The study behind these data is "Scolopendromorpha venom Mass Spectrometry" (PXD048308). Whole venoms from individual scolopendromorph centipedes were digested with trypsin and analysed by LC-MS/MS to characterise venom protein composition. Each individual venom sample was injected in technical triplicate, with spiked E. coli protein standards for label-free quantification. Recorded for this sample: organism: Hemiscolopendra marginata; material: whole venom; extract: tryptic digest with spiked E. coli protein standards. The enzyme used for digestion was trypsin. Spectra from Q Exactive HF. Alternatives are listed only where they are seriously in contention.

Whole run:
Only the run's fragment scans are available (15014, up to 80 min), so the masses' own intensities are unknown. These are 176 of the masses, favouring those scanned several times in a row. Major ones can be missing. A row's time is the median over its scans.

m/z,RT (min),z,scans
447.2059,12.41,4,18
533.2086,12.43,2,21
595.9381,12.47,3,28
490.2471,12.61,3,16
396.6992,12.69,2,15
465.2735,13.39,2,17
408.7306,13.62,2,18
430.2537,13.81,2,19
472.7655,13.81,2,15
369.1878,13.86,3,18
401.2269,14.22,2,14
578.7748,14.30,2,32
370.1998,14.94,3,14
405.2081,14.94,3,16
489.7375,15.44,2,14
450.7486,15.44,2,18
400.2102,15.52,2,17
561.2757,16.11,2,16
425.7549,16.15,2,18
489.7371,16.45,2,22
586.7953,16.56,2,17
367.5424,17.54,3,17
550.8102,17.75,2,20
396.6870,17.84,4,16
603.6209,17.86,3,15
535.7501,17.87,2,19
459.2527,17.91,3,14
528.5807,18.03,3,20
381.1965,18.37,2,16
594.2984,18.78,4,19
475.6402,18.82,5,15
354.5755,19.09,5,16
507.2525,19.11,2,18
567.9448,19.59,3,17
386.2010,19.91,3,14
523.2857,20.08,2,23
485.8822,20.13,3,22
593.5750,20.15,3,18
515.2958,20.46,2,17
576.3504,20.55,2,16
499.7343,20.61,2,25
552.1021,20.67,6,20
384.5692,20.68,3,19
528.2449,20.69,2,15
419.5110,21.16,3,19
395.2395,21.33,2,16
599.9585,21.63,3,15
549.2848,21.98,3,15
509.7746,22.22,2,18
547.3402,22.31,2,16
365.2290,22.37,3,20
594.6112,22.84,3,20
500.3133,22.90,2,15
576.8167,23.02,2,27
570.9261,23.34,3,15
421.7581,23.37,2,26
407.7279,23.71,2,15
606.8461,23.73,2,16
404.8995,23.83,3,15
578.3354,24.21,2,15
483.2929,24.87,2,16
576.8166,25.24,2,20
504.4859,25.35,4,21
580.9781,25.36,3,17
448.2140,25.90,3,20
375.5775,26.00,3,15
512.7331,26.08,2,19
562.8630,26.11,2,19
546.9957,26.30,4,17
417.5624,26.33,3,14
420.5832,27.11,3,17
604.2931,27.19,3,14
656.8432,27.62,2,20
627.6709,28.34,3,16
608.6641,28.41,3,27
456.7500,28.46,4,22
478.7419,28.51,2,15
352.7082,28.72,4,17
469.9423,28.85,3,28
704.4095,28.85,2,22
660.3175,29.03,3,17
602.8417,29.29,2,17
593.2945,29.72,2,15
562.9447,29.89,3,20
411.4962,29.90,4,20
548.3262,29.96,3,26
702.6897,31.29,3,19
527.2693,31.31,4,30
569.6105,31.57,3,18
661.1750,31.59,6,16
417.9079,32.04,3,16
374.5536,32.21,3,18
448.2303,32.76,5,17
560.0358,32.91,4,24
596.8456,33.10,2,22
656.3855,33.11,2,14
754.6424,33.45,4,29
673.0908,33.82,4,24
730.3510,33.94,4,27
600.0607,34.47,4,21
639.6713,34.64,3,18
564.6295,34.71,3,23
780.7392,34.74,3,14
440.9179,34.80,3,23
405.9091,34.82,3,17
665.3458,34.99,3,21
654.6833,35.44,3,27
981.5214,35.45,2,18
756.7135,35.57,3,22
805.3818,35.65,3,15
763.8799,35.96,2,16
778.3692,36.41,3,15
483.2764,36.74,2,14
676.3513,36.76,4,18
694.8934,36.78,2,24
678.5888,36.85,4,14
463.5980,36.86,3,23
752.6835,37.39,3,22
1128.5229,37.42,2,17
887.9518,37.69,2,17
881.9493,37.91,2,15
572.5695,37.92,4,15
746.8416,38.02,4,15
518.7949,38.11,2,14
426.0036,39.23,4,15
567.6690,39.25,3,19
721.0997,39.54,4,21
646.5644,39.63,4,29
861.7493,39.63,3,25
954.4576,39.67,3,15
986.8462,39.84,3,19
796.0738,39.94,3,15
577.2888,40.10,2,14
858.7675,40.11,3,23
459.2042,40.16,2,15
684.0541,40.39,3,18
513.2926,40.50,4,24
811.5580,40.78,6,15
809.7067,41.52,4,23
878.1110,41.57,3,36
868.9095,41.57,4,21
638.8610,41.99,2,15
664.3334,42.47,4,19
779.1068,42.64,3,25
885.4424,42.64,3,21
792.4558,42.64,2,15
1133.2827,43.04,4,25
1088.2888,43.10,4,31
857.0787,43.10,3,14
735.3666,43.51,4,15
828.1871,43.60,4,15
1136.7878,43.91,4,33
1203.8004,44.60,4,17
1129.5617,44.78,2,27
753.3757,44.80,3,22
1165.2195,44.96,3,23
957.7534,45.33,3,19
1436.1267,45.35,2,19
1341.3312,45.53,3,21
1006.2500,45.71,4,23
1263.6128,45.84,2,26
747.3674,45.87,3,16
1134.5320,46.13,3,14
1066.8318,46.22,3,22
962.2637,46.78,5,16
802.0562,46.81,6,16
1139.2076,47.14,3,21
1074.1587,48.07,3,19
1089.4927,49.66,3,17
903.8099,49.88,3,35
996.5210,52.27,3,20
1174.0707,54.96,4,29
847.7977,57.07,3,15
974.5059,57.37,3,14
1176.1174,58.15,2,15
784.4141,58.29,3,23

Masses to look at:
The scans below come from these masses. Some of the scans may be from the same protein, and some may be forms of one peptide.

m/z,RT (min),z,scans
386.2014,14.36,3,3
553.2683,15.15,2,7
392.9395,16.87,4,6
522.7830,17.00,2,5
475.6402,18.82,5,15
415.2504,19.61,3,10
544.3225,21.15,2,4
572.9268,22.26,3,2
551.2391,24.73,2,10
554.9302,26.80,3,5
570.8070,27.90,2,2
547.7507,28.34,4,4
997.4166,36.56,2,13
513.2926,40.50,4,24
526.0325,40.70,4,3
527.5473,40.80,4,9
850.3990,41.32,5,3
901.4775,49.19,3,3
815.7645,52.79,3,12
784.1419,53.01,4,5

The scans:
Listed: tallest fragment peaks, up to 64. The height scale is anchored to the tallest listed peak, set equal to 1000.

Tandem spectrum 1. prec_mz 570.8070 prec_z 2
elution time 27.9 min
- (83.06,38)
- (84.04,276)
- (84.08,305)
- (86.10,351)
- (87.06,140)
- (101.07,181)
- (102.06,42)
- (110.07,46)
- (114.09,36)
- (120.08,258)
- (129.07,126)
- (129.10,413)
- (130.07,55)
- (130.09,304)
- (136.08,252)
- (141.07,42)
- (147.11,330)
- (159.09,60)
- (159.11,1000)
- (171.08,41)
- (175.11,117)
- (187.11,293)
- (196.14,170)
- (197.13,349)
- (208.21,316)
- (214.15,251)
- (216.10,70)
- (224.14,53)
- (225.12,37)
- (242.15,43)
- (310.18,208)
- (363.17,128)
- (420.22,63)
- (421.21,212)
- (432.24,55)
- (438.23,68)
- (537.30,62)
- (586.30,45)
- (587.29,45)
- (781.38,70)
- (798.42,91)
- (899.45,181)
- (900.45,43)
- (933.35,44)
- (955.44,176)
Interpreted peaks:
m/z 147.11: y1 +K
m/z 310.18: y2 +Y
m/z 438.23: y3 +Q
m/z 537.30: y4 +V
m/z 798.42: y6 +NF
m/z 899.45: y7 +T
m/z 242.15: b2 +QL
m/z 129.10: y1-H2O
m/z 130.09: y1-NH3
m/z 420.22: y3-H2O
m/z 421.21: y3-NH3
m/z 781.38: y6-NH3
m/z 224.14: b2-H2O
m/z 225.12: b2-NH3
m/z 586.30: b5-H2O
m/z 587.29: b5-NH3
m/z 101.07: a1
m/z 214.15: a2
m/z 216.10: int TN
m/z 363.17: int TNF
m/z 84.04: imm(Q-NH3)
m/z 84.08: imm(K-NH3)
m/z 86.10: imm(L/I)
m/z 87.06: imm(N)
m/z 120.08: imm(F)
m/z 136.08: imm(Y)
Possible sequences:
#1 QLTNFVQYK [99%]
From: SLPTX11 (A0A646QCY6, Hemiscolopendra marginata)

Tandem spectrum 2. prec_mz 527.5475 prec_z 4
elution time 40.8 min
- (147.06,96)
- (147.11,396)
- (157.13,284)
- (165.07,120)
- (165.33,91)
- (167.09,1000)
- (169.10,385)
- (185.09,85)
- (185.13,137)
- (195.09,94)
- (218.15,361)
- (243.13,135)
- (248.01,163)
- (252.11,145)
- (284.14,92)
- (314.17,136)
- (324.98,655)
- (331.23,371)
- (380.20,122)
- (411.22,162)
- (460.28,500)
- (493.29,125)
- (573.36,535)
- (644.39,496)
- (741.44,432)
Interpreted peaks:
m/z 147.11: y1 +K
m/z 218.15: y2 +A
m/z 331.23: y3 +L
m/z 460.28: y4 +E
m/z 573.36: y5 +I
m/z 644.39: y6 +A
m/z 741.44: y7 +P
m/z 195.09: b1 +[Carbamidomethyl]-H
m/z 252.11: b2 +G
m/z 380.20: b3 +K
m/z 493.29: b4 +L
m/z 167.09: a1
m/z 157.13: int AI-CO
m/z 169.10: int PA
m/z 185.09: int SP
m/z 185.13: int AI
m/z 243.13: int IE
m/z 284.14: int PW
m/z 314.17: int AIE
m/z 411.22: int PAIE
Possible sequences:
#1 [Carbamidomethyl]-HGKLPWKDLFSPAIELAK [45%]
#2 H[Carbamidomethyl]GKLPWKDLFSPAIELAK [45%]
Too few site-determining ions to place the modification firmly.
From: Scol-GGT (A0A646QD69, Hemiscolopendra marginata)

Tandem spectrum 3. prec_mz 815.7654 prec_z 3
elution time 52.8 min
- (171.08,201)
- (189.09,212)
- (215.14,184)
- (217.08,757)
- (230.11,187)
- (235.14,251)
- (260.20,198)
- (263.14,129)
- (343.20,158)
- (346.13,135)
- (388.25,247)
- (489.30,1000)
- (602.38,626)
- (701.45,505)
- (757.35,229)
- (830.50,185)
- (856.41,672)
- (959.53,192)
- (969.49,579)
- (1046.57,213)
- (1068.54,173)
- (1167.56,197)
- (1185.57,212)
Interpreted peaks:
m/z 260.20: y2 +IK
m/z 388.25: y3 +Q
m/z 489.30: y4 +T
m/z 602.38: y5 +I
m/z 701.45: y6 +V
m/z 830.50: y7 +E
m/z 959.53: y8 +E
m/z 1046.57: y9 +S
m/z 263.14: b2 +YV
m/z 757.35: b6
m/z 856.41: b7 +V
m/z 969.49: b8 +I
m/z 1185.57: b10 +SE
m/z 1167.56: b10-H2O
m/z 235.14: a2
m/z 171.08: int TS-H2O
m/z 189.09: int TS
m/z 215.14: int LT
m/z 217.08: int SE
m/z 230.11: int TQ
m/z 343.20: int ITQ
m/z 346.13: int SEE
Possible sequences:
#1 YVDLHEVISELTSEEVITQIK [99%]
From: Scol-GGT (A0A646QD69, Hemiscolopendra marginata)

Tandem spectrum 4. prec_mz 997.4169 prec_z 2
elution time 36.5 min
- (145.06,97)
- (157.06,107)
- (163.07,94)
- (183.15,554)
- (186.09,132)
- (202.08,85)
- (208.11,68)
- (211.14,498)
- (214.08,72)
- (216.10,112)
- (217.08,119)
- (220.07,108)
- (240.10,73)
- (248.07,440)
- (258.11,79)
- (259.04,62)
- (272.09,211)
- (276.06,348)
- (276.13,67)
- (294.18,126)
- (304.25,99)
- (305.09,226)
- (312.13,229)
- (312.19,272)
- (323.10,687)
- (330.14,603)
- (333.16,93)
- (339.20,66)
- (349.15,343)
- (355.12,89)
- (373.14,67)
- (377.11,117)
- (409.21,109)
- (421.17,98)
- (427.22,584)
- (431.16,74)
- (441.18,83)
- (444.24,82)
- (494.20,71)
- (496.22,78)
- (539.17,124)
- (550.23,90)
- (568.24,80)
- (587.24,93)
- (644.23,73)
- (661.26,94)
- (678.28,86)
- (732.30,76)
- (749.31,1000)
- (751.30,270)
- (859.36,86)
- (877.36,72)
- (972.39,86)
Interpreted peaks:
m/z 163.07: y2 +SG
m/z 323.10: y3 +C[Carbamidomethyl]
m/z 539.17: y5 +TD
m/z 749.31: y7 +PL
m/z 202.08: b2 +NS
m/z 330.14: b3 +Q
m/z 550.23: b5 +YG
m/z 678.28: b6 +Q
m/z 145.06: y2-H2O
m/z 305.09: y3-H2O
m/z 859.36: y8-H2O
m/z 312.13: b3-H2O
m/z 294.18: int PLT-H2O
m/z 312.19: int PLT
m/z 333.16: int GQF
m/z 339.20: int QPL
m/z 349.15: int QYG
m/z 377.11: int TDC[Carbamidomethyl]
m/z 421.17: int YEQ
m/z 427.22: int PLTD
Possible sequences:
#1 NSQYGQFYEQPLTDC[Carbamidomethyl]SG [99%]
From: Venom protein (A0A646QDF2, Hemiscolopendra marginata)

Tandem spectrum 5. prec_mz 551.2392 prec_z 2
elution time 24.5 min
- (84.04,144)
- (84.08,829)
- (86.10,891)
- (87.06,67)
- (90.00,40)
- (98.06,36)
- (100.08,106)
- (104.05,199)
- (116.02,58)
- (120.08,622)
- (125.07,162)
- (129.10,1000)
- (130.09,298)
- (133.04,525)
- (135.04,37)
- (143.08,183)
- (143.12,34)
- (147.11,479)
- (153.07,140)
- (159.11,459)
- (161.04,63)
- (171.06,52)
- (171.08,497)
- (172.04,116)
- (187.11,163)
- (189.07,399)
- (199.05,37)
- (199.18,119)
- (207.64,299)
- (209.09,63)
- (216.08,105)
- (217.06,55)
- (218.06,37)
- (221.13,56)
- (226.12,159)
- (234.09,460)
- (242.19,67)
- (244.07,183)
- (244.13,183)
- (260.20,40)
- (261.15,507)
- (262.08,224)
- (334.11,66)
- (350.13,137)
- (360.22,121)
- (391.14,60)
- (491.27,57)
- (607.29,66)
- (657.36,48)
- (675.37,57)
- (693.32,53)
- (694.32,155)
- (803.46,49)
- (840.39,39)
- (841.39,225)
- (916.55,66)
Interpreted peaks:
m/z 147.11: y1 +K
m/z 261.15: y2 +N
m/z 360.22: y3 +V
m/z 491.27: y4 +M
m/z 693.32: y6 +SD
m/z 840.39: y7 +F
m/z 262.08: b2 +C[Carbamidomethyl]T
m/z 129.10: y1-H2O
m/z 130.09: y1-NH3
m/z 244.13: y2-NH3
m/z 244.07: b2-H2O
m/z 391.14: b3-H2O
m/z 133.04: a1
m/z 234.09: a2
m/z 334.11: int SDM
m/z 350.13: int FSD
m/z 84.08: imm(K-NH3)
m/z 87.06: imm(N)
m/z 104.05: imm(M)
m/z 120.08: imm(F)
Possible sequences:
#1 C[Carbamidomethyl]TFSDMVNK [99%]
From: Venom protein (A0A646QDF2, Hemiscolopendra marginata)

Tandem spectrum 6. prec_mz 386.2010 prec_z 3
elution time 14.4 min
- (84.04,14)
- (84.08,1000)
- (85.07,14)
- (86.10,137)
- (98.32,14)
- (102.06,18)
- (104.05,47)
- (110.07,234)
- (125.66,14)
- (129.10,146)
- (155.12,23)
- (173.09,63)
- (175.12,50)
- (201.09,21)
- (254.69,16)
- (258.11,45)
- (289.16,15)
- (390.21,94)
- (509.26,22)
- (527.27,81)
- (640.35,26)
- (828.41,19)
Interpreted peaks:
m/z 175.12: y1 +R
m/z 289.16: y2 +N
m/z 390.21: y3 +T
m/z 527.27: y4 +H
m/z 640.35: y5 +L
m/z 828.41: y7 +GM
m/z 509.26: y4-H2O
m/z 258.11: int AEG
m/z 84.04: imm(E-H2O)
m/z 84.08: imm(K-NH3)
m/z 86.10: imm(L/I)
m/z 102.06: imm(E)
m/z 104.05: imm(M)
m/z 110.07: imm(H)
Possible sequences:
#1 KAEGMLHTNR [75%]

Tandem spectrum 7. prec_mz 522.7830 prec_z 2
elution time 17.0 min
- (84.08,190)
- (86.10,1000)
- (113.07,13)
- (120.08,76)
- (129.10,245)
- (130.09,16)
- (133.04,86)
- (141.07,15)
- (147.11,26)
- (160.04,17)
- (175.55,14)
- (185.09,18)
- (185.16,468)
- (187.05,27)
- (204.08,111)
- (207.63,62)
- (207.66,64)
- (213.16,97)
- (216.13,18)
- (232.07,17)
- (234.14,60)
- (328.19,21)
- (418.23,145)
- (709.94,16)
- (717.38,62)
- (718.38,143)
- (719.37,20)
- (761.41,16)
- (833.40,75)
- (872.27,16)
Interpreted peaks:
m/z 147.11: y1 +K
m/z 234.14: y2 +S
m/z 418.23: y4 +PS
m/z 717.38: y7 +PTT
m/z 213.16: b2 +IV
m/z 328.19: b3 +D
m/z 129.10: y1-H2O
m/z 130.09: y1-NH3
m/z 216.13: y2-H2O
m/z 185.16: a2
m/z 185.09: int PS
m/z 84.08: imm(K-NH3)
m/z 86.10: imm(L/I)
Possible sequences:
#1 IVDPTTPSSK [99%]
From: Cysteine-rich venom protein (A0A646QDZ8, Hemiscolopendra marginata)

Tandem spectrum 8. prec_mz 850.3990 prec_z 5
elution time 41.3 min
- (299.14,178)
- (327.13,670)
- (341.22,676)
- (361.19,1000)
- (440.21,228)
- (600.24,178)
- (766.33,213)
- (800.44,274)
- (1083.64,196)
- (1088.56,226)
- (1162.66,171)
Interpreted peaks:
m/z 1088.56: y9
m/z 361.19: b3 +NFV
m/z 766.33: b6 +FEE
m/z 299.14: int PSN
m/z 327.13: int PDN
m/z 341.22: int NLI
m/z 440.21: int PDNL
Possible sequences:
#1 NFVFEELC[Carbamidomethyl]VC[Carbamidomethyl]PDNLIC[Carbamidomethyl]PSNPDVARPTDHEGGRIEYK [60%]
From: SLPTX11 (A0A646QE15, Hemiscolopendra marginata), if the peptide is right

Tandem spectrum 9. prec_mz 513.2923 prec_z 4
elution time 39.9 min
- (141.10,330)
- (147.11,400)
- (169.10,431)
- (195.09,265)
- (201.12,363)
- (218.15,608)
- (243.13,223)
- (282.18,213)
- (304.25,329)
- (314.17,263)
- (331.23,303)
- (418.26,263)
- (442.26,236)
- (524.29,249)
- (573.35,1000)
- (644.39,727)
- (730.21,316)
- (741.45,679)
Interpreted peaks:
m/z 147.11: y1 +K
m/z 218.15: y2 +A
m/z 331.23: y3 +L
m/z 573.35: y5 +IE
m/z 644.39: y6 +A
m/z 741.45: y7 +P
m/z 195.09: b2 +HG
m/z 201.12: y2-NH3
m/z 442.26: y4-H2O
m/z 418.26: b4-H2O
m/z 141.10: int PA-CO
m/z 169.10: int PA
m/z 243.13: int IE
m/z 282.18: int PAI
m/z 314.17: int AIE
Possible sequences:
#1 HGKLPWKDLFSPAIELAK [90%]
From: Scol-GGT (A0A646QD69, Hemiscolopendra marginata)

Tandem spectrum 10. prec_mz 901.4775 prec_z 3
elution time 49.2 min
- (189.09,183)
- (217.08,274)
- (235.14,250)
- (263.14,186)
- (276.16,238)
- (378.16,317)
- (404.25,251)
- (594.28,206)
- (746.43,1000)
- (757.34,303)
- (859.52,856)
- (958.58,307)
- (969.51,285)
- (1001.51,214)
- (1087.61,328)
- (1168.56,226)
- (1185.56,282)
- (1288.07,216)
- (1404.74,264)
Relative to scan 3, the neutral mass is about 257.14 Da heavier. The peaks in common include that scan's b2, b6, b8 and b10. Moved by the same mass: that scan's y4 to 746.43 (y6 here), y5 to 859.52 (y7 here), y6 to 958.58 (y8 here), y7 to 1087.61 (y9 here).
Interpreted peaks:
m/z 276.16: y2 +EK
m/z 404.25: y3 +K
m/z 746.43: y6 +TQI
m/z 859.52: y7 +I
m/z 958.58: y8 +V
m/z 1087.61: y9 +E
m/z 1404.74: y12 +TSE
m/z 263.14: b2 +YV
m/z 378.16: b3 +D
m/z 757.34: b6 +LHE
m/z 969.51: b8 +VI
m/z 1185.56: b10 +SE
m/z 235.14: a2
m/z 189.09: int TS
m/z 217.08: int SE
Possible sequences:
#1 YVDLHEVISELTSEEVITQIKEK [99%]
From: Scol-GGT (A0A646QD69, Hemiscolopendra marginata)

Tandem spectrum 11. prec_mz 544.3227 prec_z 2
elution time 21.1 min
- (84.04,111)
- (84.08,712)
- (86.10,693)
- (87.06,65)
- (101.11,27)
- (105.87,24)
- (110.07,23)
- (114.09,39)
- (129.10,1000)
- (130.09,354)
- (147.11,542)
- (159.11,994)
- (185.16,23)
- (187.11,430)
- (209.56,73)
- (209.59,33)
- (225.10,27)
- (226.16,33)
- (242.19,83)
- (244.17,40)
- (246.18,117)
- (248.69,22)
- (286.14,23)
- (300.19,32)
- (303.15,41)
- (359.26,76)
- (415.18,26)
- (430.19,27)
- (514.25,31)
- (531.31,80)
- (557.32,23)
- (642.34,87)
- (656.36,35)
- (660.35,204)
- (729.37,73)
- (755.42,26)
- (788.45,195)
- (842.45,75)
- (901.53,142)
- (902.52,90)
Interpreted peaks:
m/z 147.11: y1 +K
m/z 246.18: y2 +V
m/z 359.26: y3 +I
m/z 531.31: y5 +GD
m/z 660.35: y6 +E
m/z 788.45: y7 +K
m/z 901.53: y8 +L
m/z 187.11: b2 +SV
m/z 300.19: b3 +L
m/z 557.32: b5 +KE
m/z 729.37: b7 +GD
m/z 842.45: b8 +I
m/z 129.10: y1-H2O
m/z 130.09: y1-NH3
m/z 642.34: y6-H2O
m/z 159.11: a2
m/z 242.19: int LK
m/z 286.14: int GDI
m/z 430.19: int KEGD
m/z 84.04: imm(E-H2O)
m/z 84.08: imm(K-NH3)
m/z 86.10: imm(L/I)
m/z 101.11: imm(K)
Possible sequences:
#1 SVLKEGDIVK [99%]
From: Scol-GGT (A0A646QD69, Hemiscolopendra marginata)

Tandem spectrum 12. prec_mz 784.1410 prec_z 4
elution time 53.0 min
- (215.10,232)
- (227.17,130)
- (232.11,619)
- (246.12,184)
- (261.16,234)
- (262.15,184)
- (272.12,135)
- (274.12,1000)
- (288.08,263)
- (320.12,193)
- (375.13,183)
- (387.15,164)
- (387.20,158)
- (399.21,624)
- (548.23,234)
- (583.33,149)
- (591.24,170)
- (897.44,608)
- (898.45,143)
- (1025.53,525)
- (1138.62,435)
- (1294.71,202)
Interpreted peaks:
m/z 262.15: y2 +SR
m/z 399.21: y3 +H
m/z 583.33: y5 +AI
m/z 1025.53: y9
m/z 1138.62: y10 +I
m/z 1294.71: y12 +GV
m/z 215.10: b2 +VD
m/z 272.12: b3 +G
m/z 387.15: b4 +D
m/z 227.17: int LL
m/z 246.12: int SW-CO
m/z 261.16: int FL
m/z 274.12: int SW
m/z 288.08: int DGD
m/z 320.12: int GDF
m/z 375.13: int C[Carbamidomethyl]VD
m/z 387.20: int LSW
Possible sequences:
#1 VDGDFLLSWIC[Carbamidomethyl]VDFGDGVIKENAAIHSR [90%]
From: Venom protein (A0A646QF75, Hemiscolopendra marginata)

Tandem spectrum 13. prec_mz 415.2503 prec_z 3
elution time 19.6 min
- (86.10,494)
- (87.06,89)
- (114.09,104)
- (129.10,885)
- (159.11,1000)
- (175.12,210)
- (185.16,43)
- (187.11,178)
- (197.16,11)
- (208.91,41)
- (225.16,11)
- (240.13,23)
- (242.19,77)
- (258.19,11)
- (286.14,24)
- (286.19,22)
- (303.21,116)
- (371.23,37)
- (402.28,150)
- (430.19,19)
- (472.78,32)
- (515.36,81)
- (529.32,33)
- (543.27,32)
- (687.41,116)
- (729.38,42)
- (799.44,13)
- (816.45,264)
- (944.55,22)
Compared with scan 11, this peptide measures about 156.10 Da heavier. Recurring here: scan 11's b2 and b7. Shifted by that mass: that scan's y1 to 303.21 (y2 here), y2 to 402.28 (y3 here), y3 to 515.36 (y4 here), y5 to 687.41 (y6 here), y6 to 816.45 (y7 here).
Interpreted peaks:
m/z 175.12: y1 +R
m/z 303.21: y2 +K
m/z 402.28: y3 +V
m/z 515.36: y4 +I
m/z 258.19: y4(2+)
m/z 687.41: y6 +GD
m/z 816.45: y7 +E
m/z 944.55: y8 +K
m/z 472.78: y8(2+)
m/z 529.32: y9(2+) +L
m/z 187.11: b2 +SV
m/z 729.38: b7
m/z 286.19: y2-NH3
m/z 159.11: a2
m/z 242.19: int LK
m/z 286.14: int GDI
m/z 371.23: int LKE
m/z 430.19: int KEGD
m/z 86.10: imm(L/I)
Possible sequences:
#1 SVLKEGDIVKR [99%]
From: Scol-GGT (A0A646QD69, Hemiscolopendra marginata)

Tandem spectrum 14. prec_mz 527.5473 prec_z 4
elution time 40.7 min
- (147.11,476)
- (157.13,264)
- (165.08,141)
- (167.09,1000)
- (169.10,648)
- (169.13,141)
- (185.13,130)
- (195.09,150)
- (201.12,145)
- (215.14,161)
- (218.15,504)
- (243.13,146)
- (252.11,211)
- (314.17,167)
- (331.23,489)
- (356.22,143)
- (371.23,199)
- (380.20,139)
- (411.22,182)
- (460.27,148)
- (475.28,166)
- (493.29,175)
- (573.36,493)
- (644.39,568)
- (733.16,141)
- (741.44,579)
Interpreted peaks:
m/z 147.11: y1 +K
m/z 218.15: y2 +A
m/z 331.23: y3 +L
m/z 460.27: y4 +E
m/z 573.36: y5 +I
m/z 644.39: y6 +A
m/z 741.44: y7 +P
m/z 371.23: y7(2+)
m/z 252.11: b2 +H[Carbamidomethyl]G
m/z 380.20: b3 +K
m/z 493.29: b4 +L
m/z 201.12: y2-NH3
m/z 475.28: b4-H2O
m/z 167.09: a1
m/z 157.13: int AI-CO
m/z 169.10: int PA
m/z 185.13: int AI
m/z 215.14: int IE-CO
m/z 243.13: int IE
m/z 314.17: int AIE
m/z 356.22: int IEL
m/z 411.22: int PAIE
Possible sequences:
#1 H[Carbamidomethyl]GKLPWKDLFSPAIELAK [45%]
#2 [Carbamidomethyl]-HGKLPWKDLFSPAIELAK [40%]
Too few site-determining ions to place the modification firmly.
From: Scol-GGT (A0A646QD69, Hemiscolopendra marginata)

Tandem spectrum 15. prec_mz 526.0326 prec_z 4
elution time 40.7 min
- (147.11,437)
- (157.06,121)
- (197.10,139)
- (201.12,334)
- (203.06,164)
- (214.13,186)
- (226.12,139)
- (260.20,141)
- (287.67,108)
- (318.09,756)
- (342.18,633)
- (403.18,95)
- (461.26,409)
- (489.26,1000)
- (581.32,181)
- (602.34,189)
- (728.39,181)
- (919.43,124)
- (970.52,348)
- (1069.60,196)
Interpreted peaks:
m/z 147.11: y1 +K
m/z 260.20: y2 +L
m/z 581.32: y5 +TGY
m/z 728.39: y6 +F
m/z 970.52: y8 +NK
m/z 1069.60: y9 +V
m/z 214.13: b2 +GR
m/z 342.18: b3 +Q
m/z 489.26: b4 +F
m/z 602.34: b5 +L
m/z 919.43: b8 +SDD
m/z 197.10: b2-NH3
m/z 461.26: a4
m/z 201.12: int LS
m/z 203.06: int SD
m/z 318.09: int SDD
Possible sequences:
#1 GRQFLSDDIVNKFTGYLK [99%]
From: Venom protein (A0A646QCB8, Hemiscolopendra marginata)

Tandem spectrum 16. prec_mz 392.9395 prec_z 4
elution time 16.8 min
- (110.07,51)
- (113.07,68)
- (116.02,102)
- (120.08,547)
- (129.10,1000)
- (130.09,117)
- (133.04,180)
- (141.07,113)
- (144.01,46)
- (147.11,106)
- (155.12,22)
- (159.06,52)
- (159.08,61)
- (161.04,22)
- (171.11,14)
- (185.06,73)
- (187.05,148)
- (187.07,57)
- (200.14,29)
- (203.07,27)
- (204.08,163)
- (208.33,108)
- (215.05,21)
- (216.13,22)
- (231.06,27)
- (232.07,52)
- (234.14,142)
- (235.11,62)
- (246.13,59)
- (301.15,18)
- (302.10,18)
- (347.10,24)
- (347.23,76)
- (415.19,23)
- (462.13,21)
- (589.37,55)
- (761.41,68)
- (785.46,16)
Interpreted peaks:
m/z 147.11: y1 +K
m/z 234.14: y2 +S
m/z 347.23: y3 +I
m/z 589.37: y6 +GGK
m/z 761.41: y8 +GD
m/z 232.07: b2 +C[Carbamidomethyl]A
m/z 347.10: b3 +D
m/z 462.13: b4 +D
m/z 129.10: y1-H2O
m/z 130.09: y1-NH3
m/z 216.13: y2-H2O
m/z 133.04: a1
m/z 204.08: a2
m/z 159.08: int AD-CO
m/z 187.07: int AD
m/z 200.14: int AK
m/z 203.07: int DD-CO
m/z 231.06: int DD
m/z 301.15: int KGD
m/z 302.10: int ADD
m/z 120.08: imm(F)
Possible sequences:
#1 C[Carbamidomethyl]ADDFAKGDGGKISK [99%]
From: SLPTX15 (A0A646QEE0, Hemiscolopendra marginata)

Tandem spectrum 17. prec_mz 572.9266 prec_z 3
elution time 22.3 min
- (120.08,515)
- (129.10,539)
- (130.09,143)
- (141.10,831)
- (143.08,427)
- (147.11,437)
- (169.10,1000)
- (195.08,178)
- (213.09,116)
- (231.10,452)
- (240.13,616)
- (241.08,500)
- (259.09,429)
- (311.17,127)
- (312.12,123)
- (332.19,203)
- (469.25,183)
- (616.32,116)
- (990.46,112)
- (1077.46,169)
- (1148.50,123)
Interpreted peaks:
m/z 147.11: y1 +K
m/z 332.19: y3 +GQ
m/z 469.25: y4 +H
m/z 616.32: y5 +F
m/z 990.46: y8 +ENM
m/z 1077.46: y9 +S
m/z 1148.50: y10 +A
m/z 259.09: b2 +EE
m/z 129.10: y1-H2O
m/z 130.09: y1-NH3
m/z 241.08: b2-H2O
m/z 312.12: b3-H2O
m/z 231.10: a2
m/z 141.10: int AP-CO
m/z 143.08: int AA
m/z 169.10: int AP
m/z 240.13: int APA
m/z 311.17: int APAA
m/z 120.08: imm(F)
Possible sequences:
#1 EEAPAAASENMFHGQK [99%]
From: Scol-GGT (A0A646QD69, Hemiscolopendra marginata)

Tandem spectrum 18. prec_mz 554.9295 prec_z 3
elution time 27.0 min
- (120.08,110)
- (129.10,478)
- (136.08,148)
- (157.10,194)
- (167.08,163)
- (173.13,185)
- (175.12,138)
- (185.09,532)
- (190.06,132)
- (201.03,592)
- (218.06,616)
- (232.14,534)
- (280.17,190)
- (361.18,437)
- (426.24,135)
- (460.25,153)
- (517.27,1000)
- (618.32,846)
Interpreted peaks:
m/z 175.12: y1 +R
m/z 232.14: y2 +G
m/z 361.18: y3 +E
m/z 460.25: y4 +V
m/z 517.27: y5 +G
m/z 618.32: y6 +T
m/z 218.06: b2 +GC[Carbamidomethyl]
m/z 190.06: a2
m/z 129.10: int GV-CO
m/z 157.10: int GV
m/z 167.08: int PS-H2O
m/z 185.09: int PS
Possible sequences:
#1 GC[Carbamidomethyl]PSIQSDSLTGVEGR [90%]
From: Venom protein (A0A646QF75, Hemiscolopendra marginata)

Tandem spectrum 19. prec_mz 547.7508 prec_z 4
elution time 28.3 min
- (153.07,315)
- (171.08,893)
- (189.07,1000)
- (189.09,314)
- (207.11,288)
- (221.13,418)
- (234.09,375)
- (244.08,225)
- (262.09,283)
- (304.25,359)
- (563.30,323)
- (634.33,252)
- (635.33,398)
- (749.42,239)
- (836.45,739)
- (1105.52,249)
Interpreted peaks:
m/z 563.30: y5
m/z 1105.52: y10
m/z 262.09: b2 +C[Carbamidomethyl]T
m/z 244.08: b2-H2O
m/z 234.09: a2
Possible sequences:
#1 C[Carbamidomethyl]TFSDMVNKGSNHFESTVK [60%]
From: Venom protein (A0A646QDF2, Hemiscolopendra marginata), if the peptide is right

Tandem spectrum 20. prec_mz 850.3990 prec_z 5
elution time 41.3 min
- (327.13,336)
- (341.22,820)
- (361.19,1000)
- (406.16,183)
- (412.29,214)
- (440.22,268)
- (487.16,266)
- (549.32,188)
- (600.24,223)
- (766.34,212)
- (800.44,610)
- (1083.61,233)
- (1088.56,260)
Interpreted peaks:
m/z 1088.56: y9
m/z 361.19: b3 +NFV
m/z 766.34: b6 +FEE
m/z 327.13: int PDN
m/z 341.22: int NLI
m/z 406.16: int FEE
m/z 440.22: int PDNL
m/z 487.16: int C[Carbamidomethyl]PDN
Possible sequences:
#1 NFVFEELC[Carbamidomethyl]VC[Carbamidomethyl]PDNLIC[Carbamidomethyl]PSNPDVARPTDHEGGRIEYK [60%]
From: SLPTX11 (A0A646QE15, Hemiscolopendra marginata), if the peptide is right

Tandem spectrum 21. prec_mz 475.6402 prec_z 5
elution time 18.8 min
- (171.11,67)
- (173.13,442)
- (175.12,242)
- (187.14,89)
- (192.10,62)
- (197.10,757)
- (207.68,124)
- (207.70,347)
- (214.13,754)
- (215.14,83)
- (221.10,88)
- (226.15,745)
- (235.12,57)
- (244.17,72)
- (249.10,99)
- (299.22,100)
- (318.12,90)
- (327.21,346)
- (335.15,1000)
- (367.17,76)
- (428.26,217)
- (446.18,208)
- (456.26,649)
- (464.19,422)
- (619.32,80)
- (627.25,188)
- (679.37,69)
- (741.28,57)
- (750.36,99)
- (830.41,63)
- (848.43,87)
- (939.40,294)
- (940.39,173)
Interpreted peaks:
m/z 175.12: y1 +R
m/z 335.15: y2 +C[Carbamidomethyl]
m/z 464.19: y3 +E
m/z 627.25: y4 +Y
m/z 939.40: y7 +PTN
m/z 214.13: b2 +GR
m/z 327.21: b3 +I
m/z 456.26: b4 +E
m/z 619.32: b5 +Y
m/z 848.43: b7 +TQ
m/z 318.12: y2-NH3
m/z 446.18: y3-H2O
m/z 197.10: b2-NH3
m/z 830.41: b7-H2O
m/z 299.22: a3
m/z 428.26: a4
m/z 226.15: int PK
m/z 235.12: int HP
m/z 367.17: int TQH
Possible sequences:
#1 GRIEYTQHPKPKPTNYEC[Carbamidomethyl]R [99%]
From: SLPTX15 (A0A646QEE0, Hemiscolopendra marginata)

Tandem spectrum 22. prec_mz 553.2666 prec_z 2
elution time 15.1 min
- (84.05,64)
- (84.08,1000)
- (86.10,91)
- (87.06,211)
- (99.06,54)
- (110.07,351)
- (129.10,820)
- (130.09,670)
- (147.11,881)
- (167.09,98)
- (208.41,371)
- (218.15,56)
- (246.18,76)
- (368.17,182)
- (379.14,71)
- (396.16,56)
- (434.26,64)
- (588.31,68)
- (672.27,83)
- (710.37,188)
Interpreted peaks:
m/z 147.11: y1 +K
m/z 246.18: y2 +V
m/z 434.26: y4 +ST
m/z 710.37: y6 +FE
m/z 396.16: b4
m/z 672.27: b6 +FE
m/z 129.10: y1-H2O
m/z 130.09: y1-NH3
m/z 379.14: b4-NH3
m/z 368.17: a4
m/z 84.05: imm(E-H2O)
m/z 84.08: imm(K-NH3)
m/z 87.06: imm(N)
m/z 110.07: imm(H)
Possible sequences:
#1 GSNHFESTVK [90%]
From: Venom protein (A0A646QDF2, Hemiscolopendra marginata)

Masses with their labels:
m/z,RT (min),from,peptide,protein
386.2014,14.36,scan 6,KAEGMLHTNR (uncertain),-
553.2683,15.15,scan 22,GSNHFESTVK,Venom protein (A0A646QDF2)
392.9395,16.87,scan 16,C[Carbamidomethyl]ADDFAKGDGGKISK,SLPTX15 (A0A646QEE0)
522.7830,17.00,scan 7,IVDPTTPSSK,Cysteine-rich venom protein (A0A646QDZ8)
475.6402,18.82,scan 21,GRIEYTQHPKPKPTNYEC[Carbamidomethyl]R,SLPTX15 (A0A646QEE0)
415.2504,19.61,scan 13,SVLKEGDIVKR,Scol-GGT (A0A646QD69)
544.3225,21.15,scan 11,SVLKEGDIVK,Scol-GGT (A0A646QD69)
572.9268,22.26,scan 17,EEAPAAASENMFHGQK,Scol-GGT (A0A646QD69)
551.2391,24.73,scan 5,C[Carbamidomethyl]TFSDMVNK,Venom protein (A0A646QDF2)
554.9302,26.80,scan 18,GC[Carbamidomethyl]PSIQSDSLTGVEGR,Venom protein (A0A646QF75)
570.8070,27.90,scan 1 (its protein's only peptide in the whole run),QLTNFVQYK,SLPTX11 (A0A646QCY6) (rests on one peptide)
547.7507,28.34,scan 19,C[Carbamidomethyl]TFSDMVNKGSNHFESTVK (uncertain),"Venom protein (A0A646QDF2), if the peptide is right"
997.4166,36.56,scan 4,NSQYGQFYEQPLTDC[Carbamidomethyl]SG,Venom protein (A0A646QDF2)
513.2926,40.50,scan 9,HGKLPWKDLFSPAIELAK,Scol-GGT (A0A646QD69)
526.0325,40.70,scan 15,GRQFLSDDIVNKFTGYLK,Venom protein (A0A646QCB8)
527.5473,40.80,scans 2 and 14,[Carbamidomethyl]-HGKLPWKDLFSPAIELAK (site uncertain),Scol-GGT (A0A646QD69)
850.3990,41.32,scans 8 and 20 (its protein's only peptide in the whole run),NFVFEELC[Carbamidomethyl]VC[Carbamidomethyl]PDNLIC[Carbamidomethyl]PSNPDVARPTDHEGGRIEYK (uncertain),"SLPTX11 (A0A646QE15), if the peptide is right (rests on one peptide)"
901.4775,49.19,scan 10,YVDLHEVISELTSEEVITQIKEK,Scol-GGT (A0A646QD69)
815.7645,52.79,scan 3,YVDLHEVISELTSEEVITQIK,Scol-GGT (A0A646QD69)
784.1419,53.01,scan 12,VDGDFLLSWIC[Carbamidomethyl]VDFGDGVIKENAAIHSR,Venom protein (A0A646QF75)

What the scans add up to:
- Scans 2, 3, 9, 10, 11, 13, 14 and 17: 6 peptides of Scol-GGT (A0A646QD69, Hemiscolopendra marginata). These scans cover residues 107-122, 148-165, 202-212 and 337-359 of its 572 residues.
- Scans 4, 5 and 22: 3 peptides of Venom protein (A0A646QDF2, Hemiscolopendra marginata). These scans cover residues 54-72 and 162-178 of its 178 residues. Scan 19 may belong here too.
- Scans 12 and 18: 2 peptides of Venom protein (A0A646QF75, Hemiscolopendra marginata). These scans cover residues 20-35 and 110-137 of its 171 residues.
- Scans 16 and 21: 2 peptides of SLPTX15 (A0A646QEE0, Hemiscolopendra marginata). These scans cover residues 24-42 and 45-59 of its 74 residues.